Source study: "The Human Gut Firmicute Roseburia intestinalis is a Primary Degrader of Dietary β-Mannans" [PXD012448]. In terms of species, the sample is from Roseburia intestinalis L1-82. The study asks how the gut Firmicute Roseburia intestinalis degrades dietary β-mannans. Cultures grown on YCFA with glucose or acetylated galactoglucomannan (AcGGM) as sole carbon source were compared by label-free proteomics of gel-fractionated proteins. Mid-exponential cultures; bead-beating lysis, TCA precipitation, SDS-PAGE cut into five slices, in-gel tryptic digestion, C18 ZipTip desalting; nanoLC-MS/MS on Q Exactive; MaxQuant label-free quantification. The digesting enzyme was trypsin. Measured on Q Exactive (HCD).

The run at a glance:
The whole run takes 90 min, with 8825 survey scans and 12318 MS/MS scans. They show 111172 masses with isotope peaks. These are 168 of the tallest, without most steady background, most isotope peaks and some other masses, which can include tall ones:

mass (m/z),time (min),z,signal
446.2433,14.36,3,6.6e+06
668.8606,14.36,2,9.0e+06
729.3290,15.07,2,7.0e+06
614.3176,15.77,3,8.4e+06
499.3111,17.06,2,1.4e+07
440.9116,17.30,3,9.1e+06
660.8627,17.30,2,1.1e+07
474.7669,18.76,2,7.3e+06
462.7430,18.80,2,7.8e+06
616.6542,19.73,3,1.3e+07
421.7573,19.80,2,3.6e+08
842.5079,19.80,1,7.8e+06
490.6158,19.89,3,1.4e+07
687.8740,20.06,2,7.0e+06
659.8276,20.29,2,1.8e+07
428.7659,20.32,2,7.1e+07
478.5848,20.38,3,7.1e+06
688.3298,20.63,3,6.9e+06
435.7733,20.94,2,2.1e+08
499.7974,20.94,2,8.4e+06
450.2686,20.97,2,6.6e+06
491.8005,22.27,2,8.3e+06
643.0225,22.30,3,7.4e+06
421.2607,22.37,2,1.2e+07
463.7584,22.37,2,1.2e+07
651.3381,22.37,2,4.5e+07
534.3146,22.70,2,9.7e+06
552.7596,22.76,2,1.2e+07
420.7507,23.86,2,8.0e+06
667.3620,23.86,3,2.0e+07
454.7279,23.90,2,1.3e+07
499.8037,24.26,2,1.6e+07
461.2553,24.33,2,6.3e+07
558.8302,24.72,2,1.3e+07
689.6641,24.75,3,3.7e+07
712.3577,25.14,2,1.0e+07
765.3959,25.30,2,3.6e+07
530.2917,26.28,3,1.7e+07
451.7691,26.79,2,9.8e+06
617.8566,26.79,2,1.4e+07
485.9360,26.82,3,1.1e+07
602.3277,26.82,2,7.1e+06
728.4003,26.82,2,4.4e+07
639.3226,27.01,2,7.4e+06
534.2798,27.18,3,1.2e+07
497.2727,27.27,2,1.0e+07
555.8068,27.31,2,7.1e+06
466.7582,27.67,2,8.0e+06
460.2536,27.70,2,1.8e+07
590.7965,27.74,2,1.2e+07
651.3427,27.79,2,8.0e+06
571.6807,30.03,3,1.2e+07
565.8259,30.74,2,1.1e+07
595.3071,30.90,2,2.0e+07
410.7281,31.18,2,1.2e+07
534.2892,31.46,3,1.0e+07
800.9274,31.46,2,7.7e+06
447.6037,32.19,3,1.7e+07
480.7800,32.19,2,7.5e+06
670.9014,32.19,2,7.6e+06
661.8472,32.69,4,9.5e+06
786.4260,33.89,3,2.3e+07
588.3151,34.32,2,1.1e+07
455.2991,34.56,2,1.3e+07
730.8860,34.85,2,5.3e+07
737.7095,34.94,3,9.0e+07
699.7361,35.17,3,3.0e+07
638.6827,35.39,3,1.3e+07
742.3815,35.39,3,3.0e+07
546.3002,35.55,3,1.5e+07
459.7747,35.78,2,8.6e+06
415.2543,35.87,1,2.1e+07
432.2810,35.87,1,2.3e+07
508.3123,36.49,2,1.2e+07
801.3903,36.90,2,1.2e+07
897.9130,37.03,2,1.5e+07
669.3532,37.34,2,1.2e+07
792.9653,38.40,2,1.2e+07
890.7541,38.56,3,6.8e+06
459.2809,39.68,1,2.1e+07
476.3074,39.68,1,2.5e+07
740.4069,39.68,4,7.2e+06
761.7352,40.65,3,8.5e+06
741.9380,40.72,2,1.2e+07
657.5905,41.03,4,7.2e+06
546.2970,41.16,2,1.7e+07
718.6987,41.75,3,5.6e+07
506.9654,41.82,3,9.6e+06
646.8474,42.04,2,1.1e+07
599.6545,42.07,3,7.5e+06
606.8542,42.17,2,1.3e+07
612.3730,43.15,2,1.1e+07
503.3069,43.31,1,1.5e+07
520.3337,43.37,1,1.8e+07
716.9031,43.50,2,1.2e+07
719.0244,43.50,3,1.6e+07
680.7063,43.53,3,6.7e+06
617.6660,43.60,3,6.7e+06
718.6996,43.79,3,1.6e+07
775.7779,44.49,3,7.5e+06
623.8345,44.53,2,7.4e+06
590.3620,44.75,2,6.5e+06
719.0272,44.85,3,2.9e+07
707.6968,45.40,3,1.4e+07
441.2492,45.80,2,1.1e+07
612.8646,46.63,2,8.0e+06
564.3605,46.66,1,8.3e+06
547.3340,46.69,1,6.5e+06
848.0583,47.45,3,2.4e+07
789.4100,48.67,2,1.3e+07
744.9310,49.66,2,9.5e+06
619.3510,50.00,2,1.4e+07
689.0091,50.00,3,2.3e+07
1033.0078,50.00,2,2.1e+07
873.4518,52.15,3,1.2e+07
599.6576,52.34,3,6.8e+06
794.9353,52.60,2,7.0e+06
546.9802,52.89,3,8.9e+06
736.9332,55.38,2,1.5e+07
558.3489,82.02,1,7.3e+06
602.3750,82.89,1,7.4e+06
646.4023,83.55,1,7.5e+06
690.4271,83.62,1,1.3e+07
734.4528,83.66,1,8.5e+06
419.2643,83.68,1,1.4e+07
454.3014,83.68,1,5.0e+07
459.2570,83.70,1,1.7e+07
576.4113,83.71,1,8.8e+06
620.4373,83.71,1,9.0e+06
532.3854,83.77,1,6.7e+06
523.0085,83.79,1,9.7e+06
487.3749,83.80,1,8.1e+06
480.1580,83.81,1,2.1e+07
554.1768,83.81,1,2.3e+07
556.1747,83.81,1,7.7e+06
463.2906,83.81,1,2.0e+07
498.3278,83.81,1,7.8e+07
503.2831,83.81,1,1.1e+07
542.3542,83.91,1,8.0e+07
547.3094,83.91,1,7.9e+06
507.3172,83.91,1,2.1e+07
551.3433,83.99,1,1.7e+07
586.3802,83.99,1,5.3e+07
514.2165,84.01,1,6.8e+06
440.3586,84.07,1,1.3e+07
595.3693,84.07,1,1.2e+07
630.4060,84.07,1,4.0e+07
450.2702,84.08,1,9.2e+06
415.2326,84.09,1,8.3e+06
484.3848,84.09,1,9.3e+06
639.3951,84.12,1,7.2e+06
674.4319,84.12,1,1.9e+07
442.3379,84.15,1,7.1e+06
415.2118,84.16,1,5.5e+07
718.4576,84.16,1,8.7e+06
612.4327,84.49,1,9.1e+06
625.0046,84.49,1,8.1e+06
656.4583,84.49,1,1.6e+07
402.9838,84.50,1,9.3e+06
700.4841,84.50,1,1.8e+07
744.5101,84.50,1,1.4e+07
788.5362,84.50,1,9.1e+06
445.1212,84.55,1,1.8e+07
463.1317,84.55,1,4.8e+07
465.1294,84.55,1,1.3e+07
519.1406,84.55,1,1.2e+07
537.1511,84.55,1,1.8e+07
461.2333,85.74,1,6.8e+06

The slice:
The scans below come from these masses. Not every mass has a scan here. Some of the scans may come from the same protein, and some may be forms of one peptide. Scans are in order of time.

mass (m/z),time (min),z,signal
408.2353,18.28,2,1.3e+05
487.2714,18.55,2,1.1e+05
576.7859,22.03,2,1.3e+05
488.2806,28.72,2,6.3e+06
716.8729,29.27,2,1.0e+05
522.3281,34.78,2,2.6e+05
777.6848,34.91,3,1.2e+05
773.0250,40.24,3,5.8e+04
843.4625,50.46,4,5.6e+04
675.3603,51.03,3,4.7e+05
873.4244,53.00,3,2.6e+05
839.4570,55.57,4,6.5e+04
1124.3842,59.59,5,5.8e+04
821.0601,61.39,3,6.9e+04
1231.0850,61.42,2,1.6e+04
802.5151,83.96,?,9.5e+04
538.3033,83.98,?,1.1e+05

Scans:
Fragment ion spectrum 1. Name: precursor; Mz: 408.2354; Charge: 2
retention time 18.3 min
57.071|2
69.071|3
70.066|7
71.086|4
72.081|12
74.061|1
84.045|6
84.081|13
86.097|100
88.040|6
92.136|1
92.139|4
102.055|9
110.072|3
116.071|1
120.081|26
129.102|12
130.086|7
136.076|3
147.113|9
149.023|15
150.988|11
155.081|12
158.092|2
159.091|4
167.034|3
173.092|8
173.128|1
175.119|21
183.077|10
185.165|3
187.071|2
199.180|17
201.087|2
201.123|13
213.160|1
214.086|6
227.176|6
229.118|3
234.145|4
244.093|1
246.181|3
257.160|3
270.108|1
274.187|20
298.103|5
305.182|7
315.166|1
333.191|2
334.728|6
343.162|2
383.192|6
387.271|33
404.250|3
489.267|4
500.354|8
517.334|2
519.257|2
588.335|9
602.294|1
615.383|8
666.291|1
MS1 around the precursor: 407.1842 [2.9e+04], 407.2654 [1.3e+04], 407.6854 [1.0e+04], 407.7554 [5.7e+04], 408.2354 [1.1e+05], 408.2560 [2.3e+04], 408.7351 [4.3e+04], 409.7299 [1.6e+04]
First choice: EADIIVR - 99%
Source protein: Adenylosuccinate synthetase (purA, C7G7Z6)
Labelled peaks: y1 = 175.119 | y2 = 274.187 | y3 = 387.271 | y4 = 500.354 | y5 = 615.383 | b2 = 201.087 | y1-NH3 = 158.092 | y2-NH3 = 257.160 | b2-H2O = 183.077 | b3-H2O = 298.103 | a1 = 102.055 | a2 = 173.092 | IV-CO internal = 185.165 | AD internal = 187.071 | II-CO internal = 199.180 | DI-CO internal = 201.123 | IV internal = 213.160 | II internal = 227.176 | DI internal = 229.118 | imm V = 72.081 | imm E-H2O = 84.045 | imm L/I = 86.097 | imm D = 88.040

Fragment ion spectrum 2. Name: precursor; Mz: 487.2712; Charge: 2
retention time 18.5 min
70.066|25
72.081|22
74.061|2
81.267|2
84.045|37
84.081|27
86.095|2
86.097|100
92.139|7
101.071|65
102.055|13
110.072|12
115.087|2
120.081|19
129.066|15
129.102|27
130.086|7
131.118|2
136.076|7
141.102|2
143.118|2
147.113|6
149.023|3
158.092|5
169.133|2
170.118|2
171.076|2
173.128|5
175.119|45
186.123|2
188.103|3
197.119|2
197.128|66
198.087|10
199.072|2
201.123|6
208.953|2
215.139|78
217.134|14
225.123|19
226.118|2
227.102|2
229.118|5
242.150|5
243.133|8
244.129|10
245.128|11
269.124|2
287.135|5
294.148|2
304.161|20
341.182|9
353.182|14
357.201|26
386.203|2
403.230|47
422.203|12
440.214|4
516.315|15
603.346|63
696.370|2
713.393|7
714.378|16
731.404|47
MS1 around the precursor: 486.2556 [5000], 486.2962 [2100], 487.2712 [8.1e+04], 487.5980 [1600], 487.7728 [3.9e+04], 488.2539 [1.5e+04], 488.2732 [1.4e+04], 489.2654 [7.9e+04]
First choice: EIQSIVER - 99%
Source protein: Adenylosuccinate synthetase (purA, C7G7Z6)
Labelled peaks: y1 = 175.119 | y2 = 304.161 | y3 = 403.230 | y4 = 516.315 | y5 = 603.346 | y6 = 731.404 | b2 = 243.133 | y1-NH3 = 158.092 | y2-NH3 = 287.135 | y3-NH3 = 386.203 | y6-H2O = 713.393 | y6-NH3 = 714.378 | y6-H2O++ = 357.201 | b2-H2O = 225.123 | b3-H2O = 353.182 | b4-H2O = 440.214 | a1 = 102.055 | a2 = 215.139 | SI-CO internal = 173.128 | SI internal = 201.123 | VE internal = 229.118 | IQ internal = 242.150 | imm V = 72.081 | imm E-H2O = 84.045 | imm L/I = 86.097 | imm Q = 101.071

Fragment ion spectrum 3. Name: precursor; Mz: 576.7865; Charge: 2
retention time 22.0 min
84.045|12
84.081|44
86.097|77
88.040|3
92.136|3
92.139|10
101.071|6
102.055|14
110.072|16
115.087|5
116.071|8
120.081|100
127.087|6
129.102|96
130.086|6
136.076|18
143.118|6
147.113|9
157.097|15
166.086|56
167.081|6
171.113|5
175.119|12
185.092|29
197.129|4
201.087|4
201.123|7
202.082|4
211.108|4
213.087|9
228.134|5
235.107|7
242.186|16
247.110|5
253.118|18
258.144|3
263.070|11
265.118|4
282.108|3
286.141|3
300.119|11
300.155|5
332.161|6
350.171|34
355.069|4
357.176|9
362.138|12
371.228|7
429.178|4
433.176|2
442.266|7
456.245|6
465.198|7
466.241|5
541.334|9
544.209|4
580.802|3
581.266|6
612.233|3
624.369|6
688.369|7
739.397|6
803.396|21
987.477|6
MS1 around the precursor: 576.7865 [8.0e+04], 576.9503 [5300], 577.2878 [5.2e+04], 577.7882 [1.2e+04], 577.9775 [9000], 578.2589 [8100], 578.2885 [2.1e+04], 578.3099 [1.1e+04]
First choice: LKEAVM[Oxidation]DPSF - 99%
Source protein: Flavodoxin-like domain-containing protein (RIL182_04070, C7G947)
Labelled peaks: y1 = 166.086 | y2 = 253.118 | y3 = 350.171 | y4 = 465.198 | y5 = 612.233 | b2 = 242.186 | b3 = 371.228 | b4 = 442.266 | b5 = 541.334 | b6 = 688.369 | b7 = 803.396 | b9 = 987.477 | y2-H2O = 235.107 | y3-H2O = 332.161 | b6-CH4SO = 624.369 | b7-CH4SO = 739.397 | AV-CO internal = 143.118 | PS-CO internal = 157.097 | PS-H2O internal = 167.081 | AV internal = 171.113 | PS internal = 185.092 | EA internal = 201.087 | DP internal = 213.087 | VM[Oxidation] internal = 247.110 | KE internal = 258.144 | M[Oxidation]D internal = 263.070 | DPS-H2O internal = 282.108 | DPS internal = 300.119 | EAV internal = 300.155 | VM[Oxidation]D internal = 362.138 | AVM[Oxidation]D internal = 433.176 | imm E-H2O = 84.045 | imm K-NH3 = 84.081 | imm L/I = 86.097 | imm D = 88.040 | imm E = 102.055 | imm F = 120.081

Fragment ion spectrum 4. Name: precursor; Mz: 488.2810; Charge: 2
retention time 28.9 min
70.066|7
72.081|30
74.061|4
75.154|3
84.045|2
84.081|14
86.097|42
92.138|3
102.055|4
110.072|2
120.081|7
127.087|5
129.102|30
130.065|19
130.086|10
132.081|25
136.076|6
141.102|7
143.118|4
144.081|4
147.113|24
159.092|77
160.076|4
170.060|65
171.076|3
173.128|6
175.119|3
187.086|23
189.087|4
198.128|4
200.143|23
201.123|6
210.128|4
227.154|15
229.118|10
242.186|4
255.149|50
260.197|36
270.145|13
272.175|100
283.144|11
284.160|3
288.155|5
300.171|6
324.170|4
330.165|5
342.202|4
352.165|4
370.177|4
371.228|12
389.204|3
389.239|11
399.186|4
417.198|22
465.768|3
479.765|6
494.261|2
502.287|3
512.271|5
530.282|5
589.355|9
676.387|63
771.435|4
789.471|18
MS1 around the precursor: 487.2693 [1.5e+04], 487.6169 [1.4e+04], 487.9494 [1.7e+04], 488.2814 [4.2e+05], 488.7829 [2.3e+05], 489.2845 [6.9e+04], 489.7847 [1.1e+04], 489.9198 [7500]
First choice: no peptide assigned

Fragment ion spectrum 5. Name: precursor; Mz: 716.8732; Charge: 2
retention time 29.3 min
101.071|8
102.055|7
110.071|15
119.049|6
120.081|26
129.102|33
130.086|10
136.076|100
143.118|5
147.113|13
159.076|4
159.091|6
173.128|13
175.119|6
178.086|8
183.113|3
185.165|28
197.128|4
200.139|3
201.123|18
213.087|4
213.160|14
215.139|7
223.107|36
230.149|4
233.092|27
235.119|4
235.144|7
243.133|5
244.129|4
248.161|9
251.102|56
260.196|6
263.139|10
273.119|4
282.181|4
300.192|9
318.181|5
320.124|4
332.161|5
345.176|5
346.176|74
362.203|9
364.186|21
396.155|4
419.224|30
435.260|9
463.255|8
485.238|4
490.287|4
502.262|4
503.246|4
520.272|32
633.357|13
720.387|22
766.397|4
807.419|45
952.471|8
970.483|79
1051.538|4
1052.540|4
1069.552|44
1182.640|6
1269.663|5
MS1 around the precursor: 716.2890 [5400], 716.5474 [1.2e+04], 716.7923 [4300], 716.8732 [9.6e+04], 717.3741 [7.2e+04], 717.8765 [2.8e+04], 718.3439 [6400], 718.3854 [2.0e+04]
First choice: YSIVYSSLTGNTK - 99%
Source protein: Flavodoxin-like domain-containing protein (RIL182_04070, C7G947)
Labelled peaks: y1 = 147.113 | y2 = 248.161 | y3 = 362.203 | y4 = 419.224 | y5 = 520.272 | y6 = 633.357 | y7 = 720.387 | y8 = 807.419 | y9 = 970.483 | y10 = 1069.552 | y11 = 1182.640 | y12 = 1269.663 | b2 = 251.102 | b3 = 364.186 | b4 = 463.255 | y1-H2O = 129.102 | y1-NH3 = 130.086 | y2-H2O = 230.149 | y3-NH3 = 345.176 | y5-H2O = 502.262 | y5-NH3 = 503.246 | y9-H2O = 952.471 | y10-H2O = 1051.538 | b2-H2O = 233.092 | b3-H2O = 346.176 | a2 = 223.107 | a4 = 435.260 | TG internal = 159.076 | SI-CO internal = 173.128 | SI-H2O internal = 183.113 | IV-CO internal = 185.165 | LT-H2O internal = 197.128 | SI internal = 201.123 | IV internal = 213.160 | LT internal = 215.139 | VY-CO internal = 235.144 | VY internal = 263.139 | TGN internal = 273.119 | SIV-H2O internal = 282.181 | SIV internal = 300.192 | imm Y = 136.076 | y10-H2O M+1 = 1052.540

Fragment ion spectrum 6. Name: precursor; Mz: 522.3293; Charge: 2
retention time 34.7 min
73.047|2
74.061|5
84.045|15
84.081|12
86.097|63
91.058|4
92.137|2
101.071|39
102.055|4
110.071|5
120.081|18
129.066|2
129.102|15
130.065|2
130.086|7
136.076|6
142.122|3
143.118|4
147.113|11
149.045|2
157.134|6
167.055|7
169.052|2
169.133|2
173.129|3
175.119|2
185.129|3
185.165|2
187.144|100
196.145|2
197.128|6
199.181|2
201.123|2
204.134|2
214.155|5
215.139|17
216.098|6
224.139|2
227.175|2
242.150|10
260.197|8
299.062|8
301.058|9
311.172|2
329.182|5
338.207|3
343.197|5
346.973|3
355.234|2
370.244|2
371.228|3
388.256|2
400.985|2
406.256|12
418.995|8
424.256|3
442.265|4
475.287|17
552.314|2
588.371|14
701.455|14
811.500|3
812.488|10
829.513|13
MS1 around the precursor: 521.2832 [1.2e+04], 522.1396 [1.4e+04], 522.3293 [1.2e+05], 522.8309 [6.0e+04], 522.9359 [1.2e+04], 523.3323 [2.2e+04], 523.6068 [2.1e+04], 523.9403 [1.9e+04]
First choice: TLQLLSQLK - 99%
Source protein: Flavodoxin-like domain-containing protein (RIL182_04070, C7G947)
Labelled peaks: y1 = 147.113 | y2 = 260.197 | y3 = 388.256 | y4 = 475.287 | y5 = 588.371 | y6 = 701.455 | y7 = 829.513 | b2 = 215.139 | b3 = 343.197 | y1-H2O = 129.102 | y1-NH3 = 130.086 | y3-H2O = 370.244 | y3-NH3 = 371.228 | y7-H2O = 811.500 | y7-NH3 = 812.488 | y7-H2O++ = 406.256 | b2-H2O = 197.128 | a1 = 74.061 | a2 = 187.144 | LS-CO internal = 173.129 | LL-CO internal = 199.181 | LS internal = 201.123 | LQ-CO internal = 214.155 | SQ internal = 216.098 | LL internal = 227.175 | LQ internal = 242.150 | LSQ-H2O internal = 311.172 | LSQ internal = 329.182 | LQL internal = 355.234 | QLLS internal = 442.265 | imm Q-NH3 = 84.045 | imm K-NH3 = 84.081 | imm L/I = 86.097 | imm Q = 101.071

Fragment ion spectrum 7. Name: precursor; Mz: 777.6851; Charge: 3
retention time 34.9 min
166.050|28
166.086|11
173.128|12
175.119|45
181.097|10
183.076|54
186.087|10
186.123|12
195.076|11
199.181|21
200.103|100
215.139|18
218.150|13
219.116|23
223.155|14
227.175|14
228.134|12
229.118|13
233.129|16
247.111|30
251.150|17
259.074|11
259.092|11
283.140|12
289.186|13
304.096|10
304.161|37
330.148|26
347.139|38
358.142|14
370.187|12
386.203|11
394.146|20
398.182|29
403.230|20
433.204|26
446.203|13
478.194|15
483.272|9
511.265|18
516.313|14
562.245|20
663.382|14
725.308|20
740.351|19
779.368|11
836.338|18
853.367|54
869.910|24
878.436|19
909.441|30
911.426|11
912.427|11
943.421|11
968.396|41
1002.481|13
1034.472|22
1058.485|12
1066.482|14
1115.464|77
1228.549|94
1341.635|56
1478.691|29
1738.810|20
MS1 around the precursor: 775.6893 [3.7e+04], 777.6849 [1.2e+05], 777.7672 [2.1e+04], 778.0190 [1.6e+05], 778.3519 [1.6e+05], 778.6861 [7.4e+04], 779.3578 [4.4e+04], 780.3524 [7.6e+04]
First choice: AQM[Oxidation]VM[Oxidation]PYHILFDQYEEER - 99%
Source protein: Adenylosuccinate synthetase (purA, C7G7Z6)
Labelled peaks: y1 = 175.119 | y2 = 304.161 | y3 = 433.204 | y4 = 562.245 | y5 = 725.308 | y7 = 968.396 | y8 = 1115.464 | y9 = 1228.549 | y10 = 1341.635 | y13 = 1738.810 | y13++ = 869.910 | y14++ = 943.421 | y16++ = 1066.482 | b2 = 200.103 | b3 = 347.139 | b4 = 446.203 | b7 = 853.367 | b12 = 1478.691 | y14-CH4SO++ = 911.426 | y16-CH4SO++ = 1034.472 | b2-NH3 = 183.076 | b3-CH4SO = 283.140 | b7-NH3 = 836.338 | IL-CO internal = 199.181 | M[Oxidation]V-CO internal = 219.116 | HI-CO internal = 223.155 | IL internal = 227.175 | M[Oxidation]V internal = 247.111 | HI internal = 251.150 | EE internal = 259.092 | M[Oxidation]VM[Oxidation] internal = 394.146 | PYH internal = 398.182 | PYHI internal = 511.265

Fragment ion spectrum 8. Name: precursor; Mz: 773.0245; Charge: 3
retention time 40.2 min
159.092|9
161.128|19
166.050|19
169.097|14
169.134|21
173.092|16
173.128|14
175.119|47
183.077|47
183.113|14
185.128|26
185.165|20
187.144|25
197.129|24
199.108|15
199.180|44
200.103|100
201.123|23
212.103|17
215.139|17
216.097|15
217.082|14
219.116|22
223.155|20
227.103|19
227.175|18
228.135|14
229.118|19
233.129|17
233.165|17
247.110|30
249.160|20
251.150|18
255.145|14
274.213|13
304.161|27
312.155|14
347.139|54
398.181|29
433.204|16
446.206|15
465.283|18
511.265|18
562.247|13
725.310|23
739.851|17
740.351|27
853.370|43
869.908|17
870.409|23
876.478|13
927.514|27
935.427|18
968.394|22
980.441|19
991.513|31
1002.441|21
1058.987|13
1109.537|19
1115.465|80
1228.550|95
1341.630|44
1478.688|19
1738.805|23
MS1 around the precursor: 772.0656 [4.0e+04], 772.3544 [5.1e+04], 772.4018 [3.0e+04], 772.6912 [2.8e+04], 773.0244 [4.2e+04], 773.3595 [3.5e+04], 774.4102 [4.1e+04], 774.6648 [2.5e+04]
First choice: AQM[Oxidation]VMPYHILFDQYEEER selected as M+2 - 99%
Source protein: Adenylosuccinate synthetase (purA, C7G7Z6)
Labelled peaks: y1 = 175.119 | y2 = 304.161 | y3 = 433.204 | y4 = 562.247 | y5 = 725.310 | y6 = 853.370 | y7 = 968.394 | y8 = 1115.465 | y9 = 1228.550 | y10 = 1341.630 | y11 = 1478.688 | y11++ = 739.851 | y13 = 1738.805 | y13++ = 869.908 | y14++ = 935.427 | b2 = 200.103 | b3 = 347.139 | b4 = 446.206 | b2-NH3 = 183.077 | IL-CO internal = 199.180 | M[Oxidation]V-CO internal = 219.116 | HI-CO internal = 223.155 | IL internal = 227.175 | M[Oxidation]V internal = 247.110 | HI internal = 251.150 | PYH internal = 398.181 | PYHI internal = 511.265 | y11++ M+1 = 740.351 | y13++ M+1 = 870.409

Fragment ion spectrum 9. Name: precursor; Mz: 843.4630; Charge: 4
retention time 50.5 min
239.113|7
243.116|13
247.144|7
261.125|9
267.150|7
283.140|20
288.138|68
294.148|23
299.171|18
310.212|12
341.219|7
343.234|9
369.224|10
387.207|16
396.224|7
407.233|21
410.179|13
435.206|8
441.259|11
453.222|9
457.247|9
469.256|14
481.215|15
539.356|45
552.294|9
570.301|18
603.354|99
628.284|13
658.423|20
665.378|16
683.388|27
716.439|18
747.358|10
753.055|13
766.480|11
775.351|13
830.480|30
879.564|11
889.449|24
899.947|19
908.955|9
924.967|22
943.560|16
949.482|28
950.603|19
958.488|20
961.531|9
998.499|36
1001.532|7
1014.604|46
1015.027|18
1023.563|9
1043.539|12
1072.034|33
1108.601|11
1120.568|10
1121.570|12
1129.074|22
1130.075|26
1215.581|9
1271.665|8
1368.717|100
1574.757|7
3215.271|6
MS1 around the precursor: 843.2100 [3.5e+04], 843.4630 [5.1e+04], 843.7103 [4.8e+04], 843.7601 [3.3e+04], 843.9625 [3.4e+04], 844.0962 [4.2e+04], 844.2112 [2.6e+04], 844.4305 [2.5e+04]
First choice: FALHTLPSGVFYGHTTSVIGNGVALNIPVLM[Oxidation]K selected as M+1 - 98%
Source protein: Adenylosuccinate synthetase (purA, C7G7Z6)
Labelled peaks: y2 = 294.148 | y3 = 407.233 | y5 = 603.354 | y6 = 716.439 | y7 = 830.480 | y8 = 943.560 | y9 = 1014.604 | b4 = 469.256 | b5 = 570.301 | b6 = 683.388 | b10 = 1023.563 | b17++ = 908.955 | b18++ = 958.488 | b19++ = 1015.027 | b20++ = 1043.539 | b22++ = 1129.074 | b22+++ = 753.055 | y3-CH4SO = 343.234 | y5-CH4SO = 539.356 | y7-CH4SO = 766.480 | y8-CH4SO = 879.564 | y9-CH4SO = 950.603 | b5-H2O = 552.294 | b6-H2O = 665.378 | b17-H2O++ = 899.947 | b18-H2O++ = 949.482 | b22-NH3++ = 1120.568 | a4 = 441.259 | HT internal = 239.113 | VF internal = 247.144 | LM[Oxidation] internal = 261.125 | ALN internal = 299.171 | IPV internal = 310.212 | LNI internal = 341.219 | PVLM[Oxidation] internal = 457.247

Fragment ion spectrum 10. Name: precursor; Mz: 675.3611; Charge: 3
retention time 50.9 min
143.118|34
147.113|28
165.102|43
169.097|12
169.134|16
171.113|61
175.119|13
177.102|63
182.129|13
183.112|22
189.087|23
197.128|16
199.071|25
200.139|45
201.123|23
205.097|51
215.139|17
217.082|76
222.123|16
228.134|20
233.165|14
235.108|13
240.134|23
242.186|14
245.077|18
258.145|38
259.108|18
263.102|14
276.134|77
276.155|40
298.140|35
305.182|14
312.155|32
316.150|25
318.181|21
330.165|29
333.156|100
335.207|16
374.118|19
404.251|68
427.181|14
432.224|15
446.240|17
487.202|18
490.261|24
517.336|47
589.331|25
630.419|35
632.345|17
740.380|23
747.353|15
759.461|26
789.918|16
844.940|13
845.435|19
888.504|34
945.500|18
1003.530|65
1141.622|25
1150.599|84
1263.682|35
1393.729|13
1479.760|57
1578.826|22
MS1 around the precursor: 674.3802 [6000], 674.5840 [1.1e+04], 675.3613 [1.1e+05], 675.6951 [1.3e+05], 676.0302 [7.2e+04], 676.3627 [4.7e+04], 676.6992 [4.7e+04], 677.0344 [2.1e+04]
First choice: IGFQVSELFDEELLKEK - 99%
Source protein: Adenylosuccinate synthetase (purA, C7G7Z6)
Labelled peaks: y1 = 147.113 | y2 = 276.155 | y3 = 404.251 | y4 = 517.336 | y5 = 630.419 | y6 = 759.461 | y7 = 888.504 | y8 = 1003.530 | y9 = 1150.599 | y10 = 1263.682 | y12 = 1479.760 | y12++ = 740.380 | y13 = 1578.826 | y13++ = 789.918 | b2 = 171.113 | b3 = 318.181 | b4 = 446.240 | b6 = 632.345 | y2-H2O = 258.145 | y14-H2O++ = 844.940 | y14-NH3++ = 845.435 | a2 = 143.118 | GF-CO internal = 177.102 | SE-CO internal = 189.087 | SE-H2O internal = 199.071 | QV-CO internal = 200.139 | GF internal = 205.097 | SE internal = 217.082 | QV internal = 228.134 | FD-CO internal = 235.108 | LK internal = 242.186 | DE internal = 245.077 | FD internal = 263.102 | FQ internal = 276.134 | VSE-H2O internal = 298.140 | SEL-H2O internal = 312.155 | VSE internal = 316.150 | SEL internal = 330.165 | GFQ internal = 333.156 | DEE internal = 374.118 | GFQV internal = 432.224 | DEEL internal = 487.202

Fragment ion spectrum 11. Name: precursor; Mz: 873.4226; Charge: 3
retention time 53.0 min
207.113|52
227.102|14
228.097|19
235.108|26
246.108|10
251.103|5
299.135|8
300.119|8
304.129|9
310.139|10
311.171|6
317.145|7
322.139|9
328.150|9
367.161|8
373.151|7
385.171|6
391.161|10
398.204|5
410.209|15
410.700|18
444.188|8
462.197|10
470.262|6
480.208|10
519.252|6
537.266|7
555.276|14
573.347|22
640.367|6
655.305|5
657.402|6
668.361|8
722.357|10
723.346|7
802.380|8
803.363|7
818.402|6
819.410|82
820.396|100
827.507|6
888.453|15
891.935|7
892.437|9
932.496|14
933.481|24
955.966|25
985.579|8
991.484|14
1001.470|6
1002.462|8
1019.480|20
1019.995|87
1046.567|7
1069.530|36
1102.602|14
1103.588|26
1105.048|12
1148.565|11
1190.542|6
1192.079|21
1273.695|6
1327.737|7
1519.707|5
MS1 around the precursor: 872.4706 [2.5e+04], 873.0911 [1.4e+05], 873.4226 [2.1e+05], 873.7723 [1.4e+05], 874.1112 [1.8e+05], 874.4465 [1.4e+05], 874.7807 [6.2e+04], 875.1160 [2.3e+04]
First choice: AYSSAVGAGAFVSEIFGDEADELRR selected as M+1 - 90%
Source protein: Adenylosuccinate synthetase (purA, C7G7Z6)
Labelled peaks: y4 = 573.347 | y7 = 888.453 | y14++ = 818.402 | y15++ = 891.935 | y17++ = 955.966 | y18++ = 991.484 | y19++ = 1019.995 | y20++ = 1069.530 | y21++ = 1105.048 | y22++ = 1148.565 | y23++ = 1192.079 | b2 = 235.108 | b3 = 322.139 | b5 = 480.208 | y10-NH3 = 1190.542 | y13-NH3 = 1519.707 | b3-H2O = 304.129 | b4-H2O = 391.161 | b5-H2O = 462.197 | a2 = 207.113 | SSA-H2O internal = 228.097 | SSA internal = 246.108 | y15++ M+1 = 892.437

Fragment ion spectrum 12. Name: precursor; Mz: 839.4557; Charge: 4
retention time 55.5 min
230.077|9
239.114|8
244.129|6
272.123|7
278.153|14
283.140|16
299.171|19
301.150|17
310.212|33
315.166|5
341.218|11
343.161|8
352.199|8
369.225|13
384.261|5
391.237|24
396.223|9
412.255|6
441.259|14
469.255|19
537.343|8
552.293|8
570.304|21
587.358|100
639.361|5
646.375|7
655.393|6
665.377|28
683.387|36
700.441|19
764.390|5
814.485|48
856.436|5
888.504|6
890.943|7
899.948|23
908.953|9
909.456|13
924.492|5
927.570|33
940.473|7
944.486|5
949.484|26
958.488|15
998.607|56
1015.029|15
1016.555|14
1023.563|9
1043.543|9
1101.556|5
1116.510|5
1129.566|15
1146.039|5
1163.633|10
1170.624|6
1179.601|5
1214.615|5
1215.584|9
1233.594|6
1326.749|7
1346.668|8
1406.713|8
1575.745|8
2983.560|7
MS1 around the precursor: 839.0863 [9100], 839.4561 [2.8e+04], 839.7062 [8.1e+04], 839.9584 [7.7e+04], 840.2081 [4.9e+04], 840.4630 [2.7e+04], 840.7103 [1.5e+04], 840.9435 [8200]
First choice: FALHTLPSGVFYGHTTSVIGN[Deamidated]GVALNIPVLMK - 95%
Source protein: Adenylosuccinate synthetase (purA, C7G7Z6)
Labelled peaks: y2 = 278.153 | y3 = 391.237 | y5 = 587.358 | y6 = 700.441 | y7 = 814.485 | y8 = 927.570 | y9 = 998.607 | y13 = 1326.749 | b4 = 469.255 | b5 = 570.304 | b6 = 683.387 | b9 = 924.492 | b10 = 1023.563 | b11 = 1170.624 | b14++ = 764.390 | b17++ = 908.953 | b18++ = 958.488 | b19++ = 1015.029 | b20++ = 1043.543 | b22++ = 1129.566 | b24++ = 1214.615 | b5-H2O = 552.293 | b6-H2O = 665.377 | b16-H2O++ = 856.436 | b17-H2O++ = 899.948 | b18-H2O++ = 949.484 | a4 = 441.259 | a6 = 655.393 | GN[Deamidated]G internal = 230.077 | HT internal = 239.114 | SGV internal = 244.129 | N[Deamidated]GV internal = 272.123 | ALN internal = 299.171 | IPV internal = 310.212 | LNI internal = 341.218 | IGN[Deamidated]G internal = 343.161 | LHT internal = 352.199 | ALNI internal = 412.255 | b17++ M+1 = 909.456

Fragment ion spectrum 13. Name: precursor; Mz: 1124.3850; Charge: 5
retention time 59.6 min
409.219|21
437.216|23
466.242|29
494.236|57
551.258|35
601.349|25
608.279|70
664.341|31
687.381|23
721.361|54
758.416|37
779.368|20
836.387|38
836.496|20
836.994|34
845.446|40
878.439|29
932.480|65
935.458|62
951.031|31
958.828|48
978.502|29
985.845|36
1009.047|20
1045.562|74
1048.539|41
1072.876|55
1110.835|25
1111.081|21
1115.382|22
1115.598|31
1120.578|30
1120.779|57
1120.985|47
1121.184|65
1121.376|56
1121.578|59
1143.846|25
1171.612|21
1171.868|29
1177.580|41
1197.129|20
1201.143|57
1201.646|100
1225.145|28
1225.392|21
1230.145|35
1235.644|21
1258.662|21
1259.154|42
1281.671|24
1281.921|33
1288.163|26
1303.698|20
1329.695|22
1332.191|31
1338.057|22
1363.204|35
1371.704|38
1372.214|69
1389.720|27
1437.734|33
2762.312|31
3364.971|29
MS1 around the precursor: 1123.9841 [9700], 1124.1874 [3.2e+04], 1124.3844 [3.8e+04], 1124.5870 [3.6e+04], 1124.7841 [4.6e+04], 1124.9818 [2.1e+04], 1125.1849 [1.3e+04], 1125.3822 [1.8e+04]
First choice: no confident match

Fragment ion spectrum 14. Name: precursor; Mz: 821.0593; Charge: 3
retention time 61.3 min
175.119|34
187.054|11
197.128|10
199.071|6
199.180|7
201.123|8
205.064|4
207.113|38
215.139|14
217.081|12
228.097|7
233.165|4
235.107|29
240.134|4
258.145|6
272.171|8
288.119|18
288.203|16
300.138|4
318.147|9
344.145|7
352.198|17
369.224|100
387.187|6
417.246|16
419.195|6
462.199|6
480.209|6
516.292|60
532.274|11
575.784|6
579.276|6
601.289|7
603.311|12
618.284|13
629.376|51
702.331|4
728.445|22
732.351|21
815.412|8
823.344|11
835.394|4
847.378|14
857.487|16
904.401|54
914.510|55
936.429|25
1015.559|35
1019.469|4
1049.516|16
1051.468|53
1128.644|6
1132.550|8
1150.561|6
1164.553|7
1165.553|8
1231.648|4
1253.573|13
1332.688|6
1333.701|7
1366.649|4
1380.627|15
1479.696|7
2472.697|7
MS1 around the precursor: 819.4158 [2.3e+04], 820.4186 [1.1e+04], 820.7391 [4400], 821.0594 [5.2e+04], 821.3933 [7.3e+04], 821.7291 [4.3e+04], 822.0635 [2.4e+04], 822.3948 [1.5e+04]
First choice: AYSSAVGAGAFVSEIFGDEADELR - 99%
Source protein: Adenylosuccinate synthetase (purA, C7G7Z6)
Labelled peaks: y1 = 175.119 | y2 = 288.203 | y3 = 417.246 | y4 = 532.274 | y5 = 603.311 | y6 = 732.351 | y7 = 847.378 | y8 = 904.401 | y9 = 1051.468 | y10 = 1164.553 | y12 = 1380.627 | y13 = 1479.696 | b2 = 235.107 | b5 = 480.209 | b6 = 579.276 | b10 = 835.394 | b5-H2O = 462.199 | b7-H2O = 618.284 | b13-H2O = 1150.561 | a2 = 207.113 | SAV-H2O internal = 240.134 | SAV internal = 258.145 | y10 M+1 = 1165.553

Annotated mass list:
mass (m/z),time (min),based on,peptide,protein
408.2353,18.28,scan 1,EADIIVR,purA
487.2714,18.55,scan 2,EIQSIVER,purA
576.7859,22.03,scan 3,LKEAVM[Oxidation]DPSF,Flavodoxin-like domain-containing protein (C7G947)
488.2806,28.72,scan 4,unknown,-
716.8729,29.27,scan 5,YSIVYSSLTGNTK,Flavodoxin-like domain-containing protein (C7G947)
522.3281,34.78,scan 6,TLQLLSQLK,Flavodoxin-like domain-containing protein (C7G947)
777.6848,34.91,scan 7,AQM[Oxidation]VM[Oxidation]PYHILFDQYEEER,purA
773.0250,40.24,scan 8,AQM[Oxidation]VMPYHILFDQYEEER selected as M+2,purA
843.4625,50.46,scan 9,FALHTLPSGVFYGHTTSVIGNGVALNIPVLM[Oxidation]K selected as M+1,purA
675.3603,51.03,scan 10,IGFQVSELFDEELLKEK,purA
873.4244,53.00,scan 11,AYSSAVGAGAFVSEIFGDEADELRR selected as M+1,purA
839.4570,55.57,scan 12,FALHTLPSGVFYGHTTSVIGN[Deamidated]GVALNIPVLMK,purA
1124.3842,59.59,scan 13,unknown,-
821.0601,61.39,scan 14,AYSSAVGAGAFVSEIFGDEADELR,purA
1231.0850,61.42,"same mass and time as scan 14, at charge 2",AYSSAVGAGAFVSEIFGDEADELR,purA
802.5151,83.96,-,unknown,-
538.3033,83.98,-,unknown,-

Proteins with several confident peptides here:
- Scans 1, 2, 7, 8, 9, 10, 11, 12 and 14: 7 peptides of Adenylosuccinate synthetase (purA, C7G7Z6). These scans cover residues 25-31, 49-88, 101-118, 142-158 and 266-290 of its 426 residues.
- Scans 3, 5 and 6: 3 peptides of Flavodoxin-like domain-containing protein (RIL182_04070, C7G947). These scans cover residues 6-18, 64-72 and 161-170 of its 170 residues.